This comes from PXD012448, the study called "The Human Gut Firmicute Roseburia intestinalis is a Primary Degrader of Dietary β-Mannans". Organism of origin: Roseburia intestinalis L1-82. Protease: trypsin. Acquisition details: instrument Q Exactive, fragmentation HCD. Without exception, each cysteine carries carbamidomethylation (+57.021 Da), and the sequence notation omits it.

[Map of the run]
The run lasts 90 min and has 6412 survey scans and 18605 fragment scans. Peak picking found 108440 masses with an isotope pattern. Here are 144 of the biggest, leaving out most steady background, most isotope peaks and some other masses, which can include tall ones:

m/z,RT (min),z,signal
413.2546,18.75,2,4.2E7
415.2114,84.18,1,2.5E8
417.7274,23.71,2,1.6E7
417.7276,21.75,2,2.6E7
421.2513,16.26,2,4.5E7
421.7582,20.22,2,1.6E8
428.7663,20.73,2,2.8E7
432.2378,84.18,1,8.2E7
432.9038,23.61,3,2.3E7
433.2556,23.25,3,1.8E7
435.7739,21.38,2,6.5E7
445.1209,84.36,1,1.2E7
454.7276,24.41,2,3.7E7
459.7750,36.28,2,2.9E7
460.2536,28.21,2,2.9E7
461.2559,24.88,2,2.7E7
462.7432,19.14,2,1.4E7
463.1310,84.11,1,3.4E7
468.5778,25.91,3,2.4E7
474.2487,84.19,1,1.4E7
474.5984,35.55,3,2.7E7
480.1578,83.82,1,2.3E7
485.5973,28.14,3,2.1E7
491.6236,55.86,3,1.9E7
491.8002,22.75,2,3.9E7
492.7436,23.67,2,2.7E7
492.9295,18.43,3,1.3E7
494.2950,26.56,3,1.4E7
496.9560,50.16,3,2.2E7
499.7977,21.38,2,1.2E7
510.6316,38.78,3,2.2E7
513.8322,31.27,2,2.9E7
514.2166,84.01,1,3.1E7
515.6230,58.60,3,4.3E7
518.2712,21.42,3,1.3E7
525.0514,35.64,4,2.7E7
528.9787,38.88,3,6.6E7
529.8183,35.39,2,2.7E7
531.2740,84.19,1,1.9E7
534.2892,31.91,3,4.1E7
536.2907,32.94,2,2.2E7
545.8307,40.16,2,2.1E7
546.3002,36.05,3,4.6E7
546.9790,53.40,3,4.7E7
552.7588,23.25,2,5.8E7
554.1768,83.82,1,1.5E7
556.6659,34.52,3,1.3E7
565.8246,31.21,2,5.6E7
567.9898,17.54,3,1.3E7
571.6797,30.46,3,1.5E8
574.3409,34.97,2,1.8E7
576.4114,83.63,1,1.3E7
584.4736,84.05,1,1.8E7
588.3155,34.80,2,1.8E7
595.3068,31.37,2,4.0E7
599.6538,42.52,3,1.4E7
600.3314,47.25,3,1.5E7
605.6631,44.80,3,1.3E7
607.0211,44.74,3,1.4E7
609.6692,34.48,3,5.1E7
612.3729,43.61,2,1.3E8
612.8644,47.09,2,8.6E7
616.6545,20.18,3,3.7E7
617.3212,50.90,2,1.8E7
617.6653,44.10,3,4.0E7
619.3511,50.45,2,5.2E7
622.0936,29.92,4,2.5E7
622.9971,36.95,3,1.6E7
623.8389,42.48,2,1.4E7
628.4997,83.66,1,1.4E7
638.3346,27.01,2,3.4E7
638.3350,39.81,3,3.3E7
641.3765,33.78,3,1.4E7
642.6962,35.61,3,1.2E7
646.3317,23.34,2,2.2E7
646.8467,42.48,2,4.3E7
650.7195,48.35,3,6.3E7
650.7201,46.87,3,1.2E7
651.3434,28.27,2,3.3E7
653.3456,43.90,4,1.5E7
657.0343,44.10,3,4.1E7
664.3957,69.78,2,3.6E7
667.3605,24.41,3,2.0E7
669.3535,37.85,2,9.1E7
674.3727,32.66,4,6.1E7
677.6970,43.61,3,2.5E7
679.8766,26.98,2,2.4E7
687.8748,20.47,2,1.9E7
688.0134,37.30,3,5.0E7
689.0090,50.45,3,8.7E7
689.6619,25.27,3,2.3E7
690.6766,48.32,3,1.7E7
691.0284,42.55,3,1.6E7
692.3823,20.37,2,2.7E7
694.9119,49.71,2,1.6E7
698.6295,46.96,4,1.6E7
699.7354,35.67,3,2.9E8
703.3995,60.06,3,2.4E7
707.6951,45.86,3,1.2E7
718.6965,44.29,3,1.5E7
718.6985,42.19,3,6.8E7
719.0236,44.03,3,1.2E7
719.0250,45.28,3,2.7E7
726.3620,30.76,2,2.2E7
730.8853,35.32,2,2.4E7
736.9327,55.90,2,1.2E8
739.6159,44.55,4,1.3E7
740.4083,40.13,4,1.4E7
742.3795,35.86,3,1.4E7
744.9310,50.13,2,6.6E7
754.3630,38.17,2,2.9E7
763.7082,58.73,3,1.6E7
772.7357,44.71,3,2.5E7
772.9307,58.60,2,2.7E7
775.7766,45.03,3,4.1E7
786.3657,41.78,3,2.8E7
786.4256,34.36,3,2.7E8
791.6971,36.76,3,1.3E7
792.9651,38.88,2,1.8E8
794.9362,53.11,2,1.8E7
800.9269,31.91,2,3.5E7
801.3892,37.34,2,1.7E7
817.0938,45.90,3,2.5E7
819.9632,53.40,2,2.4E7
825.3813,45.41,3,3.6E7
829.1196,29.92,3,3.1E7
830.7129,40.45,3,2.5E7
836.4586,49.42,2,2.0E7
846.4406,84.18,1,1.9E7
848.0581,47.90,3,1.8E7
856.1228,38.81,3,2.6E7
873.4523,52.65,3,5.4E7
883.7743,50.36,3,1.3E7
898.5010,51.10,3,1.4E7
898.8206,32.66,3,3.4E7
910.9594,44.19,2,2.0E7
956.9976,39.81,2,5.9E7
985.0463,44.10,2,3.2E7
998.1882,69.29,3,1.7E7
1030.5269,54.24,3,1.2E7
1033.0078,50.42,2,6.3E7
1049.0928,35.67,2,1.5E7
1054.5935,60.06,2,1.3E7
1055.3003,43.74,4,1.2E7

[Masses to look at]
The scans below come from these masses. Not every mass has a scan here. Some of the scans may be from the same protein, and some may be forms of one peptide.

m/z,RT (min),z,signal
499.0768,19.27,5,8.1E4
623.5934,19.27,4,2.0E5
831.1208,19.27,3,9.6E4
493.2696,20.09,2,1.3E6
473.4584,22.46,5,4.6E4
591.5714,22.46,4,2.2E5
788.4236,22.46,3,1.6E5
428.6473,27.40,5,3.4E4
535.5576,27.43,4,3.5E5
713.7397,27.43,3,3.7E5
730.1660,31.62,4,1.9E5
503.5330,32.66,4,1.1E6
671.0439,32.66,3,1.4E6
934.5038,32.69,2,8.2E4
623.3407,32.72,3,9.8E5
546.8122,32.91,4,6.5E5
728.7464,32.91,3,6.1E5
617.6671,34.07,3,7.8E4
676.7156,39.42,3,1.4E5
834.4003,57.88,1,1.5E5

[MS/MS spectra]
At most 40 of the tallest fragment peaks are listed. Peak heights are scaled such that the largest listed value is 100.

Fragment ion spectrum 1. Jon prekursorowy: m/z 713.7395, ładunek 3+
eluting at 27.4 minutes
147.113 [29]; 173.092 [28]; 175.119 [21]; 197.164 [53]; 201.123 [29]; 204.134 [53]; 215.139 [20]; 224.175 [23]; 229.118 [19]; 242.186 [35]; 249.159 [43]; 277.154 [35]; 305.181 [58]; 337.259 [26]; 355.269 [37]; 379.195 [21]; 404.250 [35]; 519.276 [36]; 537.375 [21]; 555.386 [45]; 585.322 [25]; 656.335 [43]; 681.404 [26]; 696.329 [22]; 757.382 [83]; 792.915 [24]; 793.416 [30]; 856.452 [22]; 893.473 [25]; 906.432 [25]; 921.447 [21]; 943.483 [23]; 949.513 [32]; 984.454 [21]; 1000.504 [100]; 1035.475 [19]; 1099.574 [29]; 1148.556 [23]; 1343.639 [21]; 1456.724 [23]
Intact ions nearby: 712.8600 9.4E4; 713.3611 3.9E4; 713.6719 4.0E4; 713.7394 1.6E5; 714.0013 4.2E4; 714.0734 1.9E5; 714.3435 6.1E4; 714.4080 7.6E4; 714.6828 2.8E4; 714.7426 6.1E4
Peak assignments: 147.113 -> y1 +K, 204.134 -> y2 +G, 305.181 -> y3 +T, 404.250 -> y4 +V, 519.276 -> y5 +D, 656.335 -> y6 +H, 757.382 -> y7 +T, 379.195 -> y7^2, 856.452 -> y8 +V, 943.483 -> y9 +S, 1000.504 -> y10 +G, 1099.574 -> y11 +V, 1343.639 -> y13 +DE, 1456.724 -> y14 +L, 792.915 -> y15^2 +K, 949.513 -> y18^2 +ITV, 242.186 -> b2 +KL, 355.269 -> b3 +I, 555.386 -> b5 +TV, 224.175 -> b2-H2O, 337.259 -> b3-H2O, 537.375 -> b5-H2O, 201.123 -> int TV, 215.139 -> int IT, 229.118 -> int LD, 793.416 -> y15^2+i
Top hit: KLITVKLDEVGSVTHDVTGK
How sure: 99%
Alternatives: none

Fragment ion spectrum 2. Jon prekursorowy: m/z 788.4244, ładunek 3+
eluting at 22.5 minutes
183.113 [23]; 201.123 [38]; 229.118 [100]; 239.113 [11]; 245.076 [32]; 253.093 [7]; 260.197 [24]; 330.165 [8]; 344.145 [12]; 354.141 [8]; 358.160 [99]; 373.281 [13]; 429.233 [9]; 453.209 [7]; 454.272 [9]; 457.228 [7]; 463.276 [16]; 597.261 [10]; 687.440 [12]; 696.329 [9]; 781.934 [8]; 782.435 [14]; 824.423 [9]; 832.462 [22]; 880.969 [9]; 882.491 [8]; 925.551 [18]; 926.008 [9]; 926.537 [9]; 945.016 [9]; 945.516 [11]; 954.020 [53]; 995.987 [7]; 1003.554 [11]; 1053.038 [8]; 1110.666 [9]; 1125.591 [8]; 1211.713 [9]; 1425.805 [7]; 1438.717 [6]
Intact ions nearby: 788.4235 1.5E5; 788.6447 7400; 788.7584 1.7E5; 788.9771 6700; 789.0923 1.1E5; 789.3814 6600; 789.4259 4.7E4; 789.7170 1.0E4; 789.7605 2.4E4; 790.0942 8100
Peak assignments: 260.197 -> y2 +LK, 373.281 -> y3 +L, 687.440 -> y7, 925.551 -> y9 +HT, 463.276 -> y9^2, 1110.666 -> y11 +GK, 1211.713 -> y12 +T, 1425.805 -> y14 +DV, 781.934 -> y15^2 +H, 832.462 -> y16^2 +T, 954.020 -> y19^2 +GSV, 1003.554 -> y20^2 +V, 1125.591 -> y22^2 +DE, 229.118 -> b2 +LD, 358.160 -> b3 +E, 457.228 -> b4 +V, 1438.717 -> b14, 995.987 -> b20^2, 454.272 -> y9-H2O^2, 945.016 -> y19-H2O^2, 201.123 -> a2, 330.165 -> a3, 429.233 -> a4, 239.113 -> int TH, 245.076 -> int DE, 253.093 -> int HD, 344.145 -> int DEV, 354.141 -> int THD, 453.209 -> int VTHD, 782.435 -> y15^2+i, 945.516 -> y19-H2O^2+i
Top hit: LDEVGSVTHDVTGKHTGASVLLK
How sure: 99%
Alternatives: none

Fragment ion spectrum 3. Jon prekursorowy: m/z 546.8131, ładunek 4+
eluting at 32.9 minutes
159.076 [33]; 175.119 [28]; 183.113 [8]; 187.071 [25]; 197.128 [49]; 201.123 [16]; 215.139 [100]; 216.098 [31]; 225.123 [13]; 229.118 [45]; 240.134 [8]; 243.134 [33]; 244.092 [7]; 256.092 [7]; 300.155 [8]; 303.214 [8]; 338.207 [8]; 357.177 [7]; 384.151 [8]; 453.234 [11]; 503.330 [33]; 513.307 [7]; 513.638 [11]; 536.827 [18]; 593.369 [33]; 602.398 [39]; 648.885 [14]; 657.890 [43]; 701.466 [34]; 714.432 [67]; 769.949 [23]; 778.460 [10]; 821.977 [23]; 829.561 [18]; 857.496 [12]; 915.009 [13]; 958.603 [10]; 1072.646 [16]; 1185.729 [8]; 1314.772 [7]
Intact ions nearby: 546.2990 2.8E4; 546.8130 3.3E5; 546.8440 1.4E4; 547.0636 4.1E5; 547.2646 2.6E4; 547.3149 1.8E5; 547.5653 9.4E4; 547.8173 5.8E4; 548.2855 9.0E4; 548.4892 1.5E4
Peak assignments: 175.119 -> y1 +R, 303.214 -> y2 +K, 503.330 -> y4 +SI, 602.398 -> y5 +V, 701.466 -> y6 +V, 829.561 -> y7 +K, 958.603 -> y8 +E, 1072.646 -> y9 +N, 536.827 -> y9^2, 1185.729 -> y10 +L, 593.369 -> y10^2, 1314.772 -> y11 +E, 657.890 -> y11^2, 714.432 -> y12^2 +L, 778.460 -> y13^2 +Q, 821.977 -> y14^2 +S, 857.496 -> y15^2 +A, 915.009 -> y16^2 +D, 243.134 -> b2 +EI, 648.885 -> y11-H2O^2, 769.949 -> y13-NH3^2, 225.123 -> b2-H2O, 338.207 -> b3-H2O, 453.234 -> b4-H2O, 215.139 -> a2, 159.076 -> int AS, 183.113 -> int SI-H2O, 187.071 -> int DA, 201.123 -> int SI, 216.098 -> int SQ, 229.118 -> int ID, 244.092 -> int NE, 300.155 -> int IDA, 357.177 -> int ELN
Top hit: EIIDASQLELNEKVVSIKR
How sure: 99%
Alternatives: none

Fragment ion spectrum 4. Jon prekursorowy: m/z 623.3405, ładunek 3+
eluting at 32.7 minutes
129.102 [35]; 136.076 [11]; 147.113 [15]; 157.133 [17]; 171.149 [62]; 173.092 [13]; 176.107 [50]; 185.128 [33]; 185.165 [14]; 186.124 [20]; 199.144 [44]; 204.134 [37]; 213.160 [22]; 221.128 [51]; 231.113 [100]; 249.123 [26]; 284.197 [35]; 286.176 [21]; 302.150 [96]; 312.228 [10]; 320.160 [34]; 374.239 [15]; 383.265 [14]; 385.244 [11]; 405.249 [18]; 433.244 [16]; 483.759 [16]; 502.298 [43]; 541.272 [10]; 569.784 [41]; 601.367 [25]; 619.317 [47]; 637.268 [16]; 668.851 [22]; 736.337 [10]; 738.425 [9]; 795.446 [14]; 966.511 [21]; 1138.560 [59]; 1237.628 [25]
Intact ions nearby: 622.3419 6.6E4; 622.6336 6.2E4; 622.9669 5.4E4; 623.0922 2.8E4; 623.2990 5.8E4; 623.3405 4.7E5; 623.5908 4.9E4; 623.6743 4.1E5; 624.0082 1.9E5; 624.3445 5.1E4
Peak assignments: 147.113 -> y1 +K, 204.134 -> y2 +G, 374.239 -> y4 +GL, 502.298 -> y6 +GA, 601.367 -> y7 +V, 738.425 -> y8 +H, 795.446 -> y9 +G, 966.511 -> y11 +GN, 483.759 -> y11^2, 541.272 -> y12^2 +D, 1138.560 -> y13 +G, 569.784 -> y13^2, 1237.628 -> y14 +V, 619.317 -> y14^2, 668.851 -> y15^2 +V, 249.123 -> b2 +FT, 320.160 -> b3 +A, 433.244 -> b4 +L, 129.102 -> y1-H2O, 186.124 -> y2-H2O, 231.113 -> b2-H2O, 302.150 -> b3-H2O, 221.128 -> a2, 405.249 -> a4, 157.133 -> int AL-CO, 171.149 -> int VV-CO, 173.092 -> int TA, 185.128 -> int AL, 185.165 -> int LV-CO, 199.144 -> int VV, 213.160 -> int LV, 284.197 -> int ALV, 286.176 -> int TAL, 312.228 -> int LVV, 383.265 -> int ALVV, 385.244 -> int TALV
Top hit: FTALVVVGDGNGHVGAGLGK
How sure: 99%
Alternatives: none

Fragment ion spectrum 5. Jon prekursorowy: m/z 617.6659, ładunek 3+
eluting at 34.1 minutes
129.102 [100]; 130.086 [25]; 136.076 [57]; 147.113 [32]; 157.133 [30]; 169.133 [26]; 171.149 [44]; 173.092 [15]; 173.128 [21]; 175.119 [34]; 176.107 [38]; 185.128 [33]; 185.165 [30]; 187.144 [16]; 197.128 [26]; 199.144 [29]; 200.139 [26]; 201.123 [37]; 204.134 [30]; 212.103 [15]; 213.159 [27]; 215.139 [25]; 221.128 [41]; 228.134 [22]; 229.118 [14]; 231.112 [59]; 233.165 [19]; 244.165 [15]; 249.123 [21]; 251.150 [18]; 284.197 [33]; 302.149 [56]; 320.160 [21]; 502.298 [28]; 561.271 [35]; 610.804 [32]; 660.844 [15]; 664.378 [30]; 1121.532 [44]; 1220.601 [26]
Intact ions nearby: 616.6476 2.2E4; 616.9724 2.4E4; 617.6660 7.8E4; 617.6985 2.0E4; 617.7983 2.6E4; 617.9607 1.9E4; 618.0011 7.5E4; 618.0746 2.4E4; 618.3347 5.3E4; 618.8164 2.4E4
Peak assignments: 147.113 -> y1 +K, 204.134 -> y2 +G, 502.298 -> y6, 1121.532 -> y13, 561.271 -> y13^2, 1220.601 -> y14 +V, 610.804 -> y14^2, 249.123 -> b2 +FT, 320.160 -> b3 +A, 129.102 -> y1-H2O, 130.086 -> y1-NH3, 231.112 -> b2-H2O, 302.149 -> b3-H2O, 221.128 -> a2, 228.134 -> int VGA, 284.197 -> int ALV
Top hit: FTALVVVGDGN[Ammonia-loss]GHVGAGLGK
How sure: 35%
Alternatives: something unlisted (65%)

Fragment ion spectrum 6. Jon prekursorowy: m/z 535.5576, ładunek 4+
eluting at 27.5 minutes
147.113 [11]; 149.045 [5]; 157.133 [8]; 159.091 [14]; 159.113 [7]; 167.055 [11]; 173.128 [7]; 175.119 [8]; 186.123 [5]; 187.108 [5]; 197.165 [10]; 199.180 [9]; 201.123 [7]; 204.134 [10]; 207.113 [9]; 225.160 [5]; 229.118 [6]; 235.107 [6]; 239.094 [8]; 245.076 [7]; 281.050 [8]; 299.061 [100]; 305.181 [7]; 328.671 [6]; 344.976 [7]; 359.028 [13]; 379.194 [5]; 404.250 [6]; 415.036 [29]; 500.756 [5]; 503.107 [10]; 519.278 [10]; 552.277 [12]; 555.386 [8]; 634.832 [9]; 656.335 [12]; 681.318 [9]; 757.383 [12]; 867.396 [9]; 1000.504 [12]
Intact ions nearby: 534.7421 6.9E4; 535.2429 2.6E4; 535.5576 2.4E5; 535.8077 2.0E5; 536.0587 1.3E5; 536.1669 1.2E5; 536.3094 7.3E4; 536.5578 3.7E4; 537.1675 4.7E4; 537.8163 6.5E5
The same neutral mass as scan 1, in a different charge state and at about the same time. Recurring here: scan 1's y2, y3, y4, y5, y6, y7, y7^2 and y10.
Peak assignments: 147.113 -> y1 +K, 204.134 -> y2 +G, 305.181 -> y3 +T, 404.250 -> y4 +V, 519.278 -> y5 +D, 656.335 -> y6 +H, 328.671 -> y6^2, 757.383 -> y7 +T, 379.194 -> y7^2, 1000.504 -> y10 +GSV, 500.756 -> y10^2, 555.386 -> b5, 186.123 -> y2-H2O, 187.108 -> y2-NH3, 225.160 -> b2-NH3
Top hit: KLITVKLDEVGSVTHDVTGK
How sure: 90%
Alternatives: none

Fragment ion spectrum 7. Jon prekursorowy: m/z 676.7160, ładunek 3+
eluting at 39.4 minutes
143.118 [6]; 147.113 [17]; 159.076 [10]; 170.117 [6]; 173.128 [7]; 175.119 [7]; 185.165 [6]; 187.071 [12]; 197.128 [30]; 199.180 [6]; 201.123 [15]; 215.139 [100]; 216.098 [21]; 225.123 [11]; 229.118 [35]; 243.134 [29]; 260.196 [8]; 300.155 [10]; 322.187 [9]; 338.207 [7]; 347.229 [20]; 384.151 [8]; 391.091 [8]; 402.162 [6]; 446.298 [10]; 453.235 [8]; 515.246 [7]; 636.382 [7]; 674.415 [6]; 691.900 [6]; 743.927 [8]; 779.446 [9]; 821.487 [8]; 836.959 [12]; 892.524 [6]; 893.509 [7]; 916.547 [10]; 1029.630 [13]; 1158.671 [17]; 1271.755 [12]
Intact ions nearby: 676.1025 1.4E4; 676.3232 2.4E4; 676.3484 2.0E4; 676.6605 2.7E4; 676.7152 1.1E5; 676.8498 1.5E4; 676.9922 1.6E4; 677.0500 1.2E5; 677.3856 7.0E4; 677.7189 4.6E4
Relative to scan 3, this peptide measures about 156.10 Da lighter. Recurring here: scan 3's b2. Shifted by that mass: scan 3's y2 to 147.113 (y1 here), y4 to 347.229 (y3 here), y5 to 446.298 (y4 here), y9 to 916.547 (y8 here), y10 to 1029.630 (y9 here).
Peak assignments: 147.113 -> y1 +K, 260.196 -> y2 +I, 347.229 -> y3 +S, 446.298 -> y4 +V, 916.547 -> y8, 1029.630 -> y9 +L, 1158.671 -> y10 +E, 1271.755 -> y11 +L, 636.382 -> y11^2, 743.927 -> y13^2 +SQ, 779.446 -> y14^2 +A, 836.959 -> y15^2 +D, 893.509 -> y16^2 +I, 243.134 -> b2 +EI, 691.900 -> y12-NH3^2, 225.123 -> b2-H2O, 338.207 -> b3-H2O, 453.235 -> b4-H2O, 215.139 -> a2, 159.076 -> int AS, 173.128 -> int SI-CO, 187.071 -> int DA, 201.123 -> int SI, 216.098 -> int SQ, 229.118 -> int ID, 300.155 -> int IDA, 402.162 -> int DASQ
Top hit: EIIDASQLELNEKVVSIK
How sure: 99%
Alternatives: none

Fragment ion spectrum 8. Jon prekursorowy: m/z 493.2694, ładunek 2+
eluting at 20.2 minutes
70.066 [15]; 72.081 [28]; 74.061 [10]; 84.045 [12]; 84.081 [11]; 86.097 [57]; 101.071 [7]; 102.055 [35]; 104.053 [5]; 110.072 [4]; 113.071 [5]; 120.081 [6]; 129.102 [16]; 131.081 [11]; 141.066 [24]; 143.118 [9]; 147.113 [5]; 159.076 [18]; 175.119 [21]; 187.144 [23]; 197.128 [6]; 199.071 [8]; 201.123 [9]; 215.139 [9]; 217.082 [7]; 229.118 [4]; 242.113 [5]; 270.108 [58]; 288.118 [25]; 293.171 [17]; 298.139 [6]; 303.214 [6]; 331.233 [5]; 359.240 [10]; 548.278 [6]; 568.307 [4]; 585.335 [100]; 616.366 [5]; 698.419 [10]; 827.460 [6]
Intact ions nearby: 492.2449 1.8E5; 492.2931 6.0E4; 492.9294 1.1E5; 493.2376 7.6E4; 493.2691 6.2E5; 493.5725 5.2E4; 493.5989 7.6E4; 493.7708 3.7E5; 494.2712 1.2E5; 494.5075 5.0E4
Peak assignments: 175.119 -> y1 +R, 359.240 -> y3 +AI, 585.335 -> y5 +PE, 293.171 -> y5^2, 698.419 -> y6 +I, 827.460 -> y7 +E, 159.076 -> b2 +AS, 288.118 -> b3 +E, 568.307 -> y5-NH3, 141.066 -> b2-H2O, 270.108 -> b3-H2O, 131.081 -> a2, 199.071 -> int SE-H2O, 217.082 -> int SE, 298.139 -> int PEA, 70.066 -> Imm-P, 84.045 -> Imm-E-H2O, 86.097 -> Imm-L/I, 102.055 -> Imm-E
Top hit: ASEIPEAIR
How sure: 99%
Alternatives: none

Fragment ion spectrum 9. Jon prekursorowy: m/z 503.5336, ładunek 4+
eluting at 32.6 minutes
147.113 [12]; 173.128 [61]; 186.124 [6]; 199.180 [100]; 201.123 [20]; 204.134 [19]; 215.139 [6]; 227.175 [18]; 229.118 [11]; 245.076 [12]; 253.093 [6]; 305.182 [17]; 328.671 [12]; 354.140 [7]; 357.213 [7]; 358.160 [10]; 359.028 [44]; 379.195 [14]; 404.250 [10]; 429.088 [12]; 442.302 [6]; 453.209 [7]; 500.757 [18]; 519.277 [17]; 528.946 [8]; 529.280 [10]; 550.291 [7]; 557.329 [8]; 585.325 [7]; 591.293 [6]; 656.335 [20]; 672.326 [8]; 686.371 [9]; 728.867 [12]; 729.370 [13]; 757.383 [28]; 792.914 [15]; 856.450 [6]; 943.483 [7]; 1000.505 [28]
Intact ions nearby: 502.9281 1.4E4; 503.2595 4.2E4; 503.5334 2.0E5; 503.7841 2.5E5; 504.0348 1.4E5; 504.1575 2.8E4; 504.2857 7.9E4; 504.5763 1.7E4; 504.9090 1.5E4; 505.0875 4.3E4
Against scan 1, the neutral mass is about 128.09 Da lighter. The peaks in common include that scan's y5, y6, y7, y7^2, y8, y9, y10 and y15^2. Shifted by that mass: scan 1's b3 to 227.175 (b2 here).
Peak assignments: 147.113 -> y1 +K, 204.134 -> y2 +G, 305.182 -> y3 +T, 404.250 -> y4 +V, 519.277 -> y5 +D, 656.335 -> y6 +H, 328.671 -> y6^2, 757.383 -> y7 +T, 379.195 -> y7^2, 856.450 -> y8 +V, 943.483 -> y9 +S, 1000.505 -> y10 +G, 500.757 -> y10^2, 550.291 -> y11^2 +V, 672.326 -> y13^2 +DE, 728.867 -> y14^2 +L, 792.914 -> y15^2 +K, 528.946 -> y15^3, 227.175 -> b2 +LI, 186.124 -> y2-H2O, 199.180 -> a2, 173.128 -> int TV-CO, 201.123 -> int TV, 215.139 -> int IT, 229.118 -> int LD, 245.076 -> int DE, 253.093 -> int HD, 354.140 -> int THD, 357.213 -> int KLD, 358.160 -> int LDE, 442.302 -> int ITVK, 453.209 -> int VTHD, 529.280 -> y15^3+i, 729.370 -> y14^2+i
Top hit: LITVKLDEVGSVTHDVTGK
How sure: 99%
Alternatives: none

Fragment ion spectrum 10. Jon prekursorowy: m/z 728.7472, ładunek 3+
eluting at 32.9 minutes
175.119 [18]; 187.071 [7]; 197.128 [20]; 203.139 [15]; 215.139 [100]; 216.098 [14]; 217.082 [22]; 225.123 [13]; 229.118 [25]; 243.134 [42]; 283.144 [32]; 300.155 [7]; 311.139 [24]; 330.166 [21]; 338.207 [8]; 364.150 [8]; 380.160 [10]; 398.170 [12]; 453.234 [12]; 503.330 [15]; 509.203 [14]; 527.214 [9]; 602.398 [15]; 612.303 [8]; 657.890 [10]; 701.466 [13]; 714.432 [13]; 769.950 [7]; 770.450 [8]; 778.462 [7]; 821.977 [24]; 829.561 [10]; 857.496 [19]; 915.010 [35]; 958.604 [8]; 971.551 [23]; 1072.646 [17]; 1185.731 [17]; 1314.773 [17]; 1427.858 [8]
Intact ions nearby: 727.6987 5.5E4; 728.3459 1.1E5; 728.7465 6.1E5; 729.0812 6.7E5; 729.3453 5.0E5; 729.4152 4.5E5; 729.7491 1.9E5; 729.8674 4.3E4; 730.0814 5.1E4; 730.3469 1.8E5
Same neutral mass as scan 3, at another charge and at about the same time. Recurring here: that scan's y10, y11, y11^2, y12^2, y13^2, y14^2, y15^2 and y16^2.
Peak assignments: 175.119 -> y1 +R, 503.330 -> y4 +SIK, 602.398 -> y5 +V, 701.466 -> y6 +V, 829.561 -> y7 +K, 958.604 -> y8 +E, 1072.646 -> y9 +N, 1185.731 -> y10 +L, 1314.773 -> y11 +E, 657.890 -> y11^2, 1427.858 -> y12 +L, 714.432 -> y12^2, 778.462 -> y13^2 +Q, 821.977 -> y14^2 +S, 857.496 -> y15^2 +A, 915.010 -> y16^2 +D, 971.551 -> y17^2 +I, 243.134 -> b2 +EI, 769.950 -> y13-NH3^2, 225.123 -> b2-H2O, 338.207 -> b3-H2O, 453.234 -> b4-H2O, 215.139 -> a2, 187.071 -> int DA, 216.098 -> int SQ, 229.118 -> int ID, 300.155 -> int IDA, 770.450 -> y13-NH3^2+i
Top hit: EIIDASQLELNEKVVSIKR
How sure: 99%
Alternatives: none

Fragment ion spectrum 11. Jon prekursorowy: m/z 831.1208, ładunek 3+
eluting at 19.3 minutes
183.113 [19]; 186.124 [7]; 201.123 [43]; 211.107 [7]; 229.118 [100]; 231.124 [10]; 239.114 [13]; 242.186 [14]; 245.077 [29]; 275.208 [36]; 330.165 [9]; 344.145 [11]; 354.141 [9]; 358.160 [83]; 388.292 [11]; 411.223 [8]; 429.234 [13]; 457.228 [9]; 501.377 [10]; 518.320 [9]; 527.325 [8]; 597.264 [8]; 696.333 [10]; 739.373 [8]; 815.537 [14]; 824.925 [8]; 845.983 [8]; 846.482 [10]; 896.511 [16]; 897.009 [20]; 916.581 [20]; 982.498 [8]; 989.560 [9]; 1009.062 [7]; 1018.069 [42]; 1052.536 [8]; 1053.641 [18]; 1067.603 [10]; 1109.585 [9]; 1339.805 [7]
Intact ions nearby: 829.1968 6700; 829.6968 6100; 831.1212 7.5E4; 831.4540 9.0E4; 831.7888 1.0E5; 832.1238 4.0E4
Relative to scan 2, the neutral mass is about 128.09 Da heavier. Shared peaks include that scan's b2, b3 and b4. Shifted by that mass, divided by the ion's charge: scan 2's y2 to 388.292 (y3 here), y3 to 501.377 (y4 here), y7 to 815.537 (y8 here), y9 to 1053.641 (y10 here), y9^2 to 527.325 (y10^2 here).
Peak assignments: 275.208 -> y2 +KK, 388.292 -> y3 +L, 501.377 -> y4 +L, 815.537 -> y8, 916.581 -> y9 +T, 1053.641 -> y10 +H, 527.325 -> y10^2, 1339.805 -> y13 +TGK, 845.983 -> y16^2 +HDV, 896.511 -> y17^2 +T, 989.560 -> y19^2 +SV, 1018.069 -> y20^2 +G, 1067.603 -> y21^2 +V, 229.118 -> b2 +LD, 358.160 -> b3 +E, 457.228 -> b4 +V, 1052.536 -> b21^2, 518.320 -> y10-H2O^2, 1009.062 -> y20-H2O^2, 211.107 -> b2-H2O, 201.123 -> a2, 330.165 -> a3, 429.234 -> a4, 186.124 -> int GK, 239.114 -> int TH, 242.186 -> int LK, 245.077 -> int DE, 344.145 -> int DEV, 354.141 -> int THD, 846.482 -> y16^2+i, 897.009 -> y17^2+i
Top hit: LDEVGSVTHDVTGKHTGASVLLKK
How sure: 99%
Alternatives: none

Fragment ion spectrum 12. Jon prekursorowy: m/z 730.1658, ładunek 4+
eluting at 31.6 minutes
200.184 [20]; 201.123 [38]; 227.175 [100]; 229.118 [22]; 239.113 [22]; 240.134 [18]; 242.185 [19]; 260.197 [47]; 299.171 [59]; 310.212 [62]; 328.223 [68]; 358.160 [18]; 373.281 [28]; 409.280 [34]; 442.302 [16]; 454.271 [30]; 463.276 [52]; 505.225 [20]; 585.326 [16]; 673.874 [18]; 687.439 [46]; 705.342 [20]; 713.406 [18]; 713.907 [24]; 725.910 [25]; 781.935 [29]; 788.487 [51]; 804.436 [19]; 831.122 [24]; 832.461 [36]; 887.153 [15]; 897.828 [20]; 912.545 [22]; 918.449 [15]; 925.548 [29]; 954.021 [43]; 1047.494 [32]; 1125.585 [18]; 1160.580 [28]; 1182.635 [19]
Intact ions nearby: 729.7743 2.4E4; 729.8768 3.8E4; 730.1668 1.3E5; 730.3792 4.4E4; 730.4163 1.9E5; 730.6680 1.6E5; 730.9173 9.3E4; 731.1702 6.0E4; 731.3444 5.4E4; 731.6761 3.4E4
Against scan 2, this peptide measures about 554.38 Da heavier. The peaks in common include scan 2's y3, y7, y9, y9^2, y15^2, y16^2, y19^2 and y22^2. Moved by the same mass: scan 2's b3 to 912.545 (b8 here).
Peak assignments: 260.197 -> y2 +LK, 373.281 -> y3 +L, 687.439 -> y7, 788.487 -> y8 +T, 925.548 -> y9 +H, 463.276 -> y9^2, 713.406 -> y14^2, 781.935 -> y15^2 +H, 832.461 -> y16^2 +T, 954.021 -> y19^2 +GSV, 1125.585 -> y22^2 +DEV, 831.122 -> y24^3 +KL, 897.828 -> y26^3 +TV, 227.175 -> b2 +LI, 328.223 -> b3 +T, 912.545 -> b8, 804.436 -> b15^2, 242.185 -> y2-H2O, 454.271 -> y9-H2O^2, 310.212 -> b3-H2O, 409.280 -> b4-H2O, 725.910 -> p-NH3^4, 201.123 -> int TV, 229.118 -> int LD, 239.113 -> int TH, 358.160 -> int LDE, 442.302 -> int ITVK, 713.907 -> y14^2+i
Top hit: LITVKLDEVGSVTHDVTGKHTGASVLLK
How sure: 99%
Alternatives: none

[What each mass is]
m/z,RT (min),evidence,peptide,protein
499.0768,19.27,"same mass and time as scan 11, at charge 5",LDEVGSVTHDVTGKHTGASVLLKK,rpsE
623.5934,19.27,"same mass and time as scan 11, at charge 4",LDEVGSVTHDVTGKHTGASVLLKK,rpsE
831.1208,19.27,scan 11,LDEVGSVTHDVTGKHTGASVLLKK,rpsE
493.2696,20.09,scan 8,ASEIPEAIR,rpsE
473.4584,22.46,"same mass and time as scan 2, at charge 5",LDEVGSVTHDVTGKHTGASVLLK,rpsE
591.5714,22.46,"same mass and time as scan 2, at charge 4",LDEVGSVTHDVTGKHTGASVLLK,rpsE
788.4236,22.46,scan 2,LDEVGSVTHDVTGKHTGASVLLK,rpsE
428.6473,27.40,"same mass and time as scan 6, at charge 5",KLITVKLDEVGSVTHDVTGK,rpsE
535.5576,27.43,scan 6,KLITVKLDEVGSVTHDVTGK,rpsE
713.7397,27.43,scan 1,KLITVKLDEVGSVTHDVTGK,rpsE
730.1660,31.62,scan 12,LITVKLDEVGSVTHDVTGKHTGASVLLK,rpsE
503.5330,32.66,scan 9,LITVKLDEVGSVTHDVTGK,rpsE
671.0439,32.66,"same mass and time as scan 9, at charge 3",LITVKLDEVGSVTHDVTGK,rpsE
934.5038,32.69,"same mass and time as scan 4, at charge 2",FTALVVVGDGNGHVGAGLGK,rpsE
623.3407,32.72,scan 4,FTALVVVGDGNGHVGAGLGK,rpsE
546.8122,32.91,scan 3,EIIDASQLELNEKVVSIKR,rpsE
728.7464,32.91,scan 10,EIIDASQLELNEKVVSIKR,rpsE
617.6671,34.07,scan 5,FTALVVVGDGN[Ammonia-loss]GHVGAGLGK (only a guess),"rpsE, if the peptide is right"
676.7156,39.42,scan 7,EIIDASQLELNEKVVSIK,rpsE
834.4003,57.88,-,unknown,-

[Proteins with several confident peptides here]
- Scans 1, 2, 3, 4, 6, 7, 8, 9, 10, 11 and 12: 9 peptides of Small ribosomal subunit protein uS5 (rpsE, C7GCY7). These scans cover residues 4-22, 35-63 and 72-101 of its 169 residues. Scan 5 may belong here too.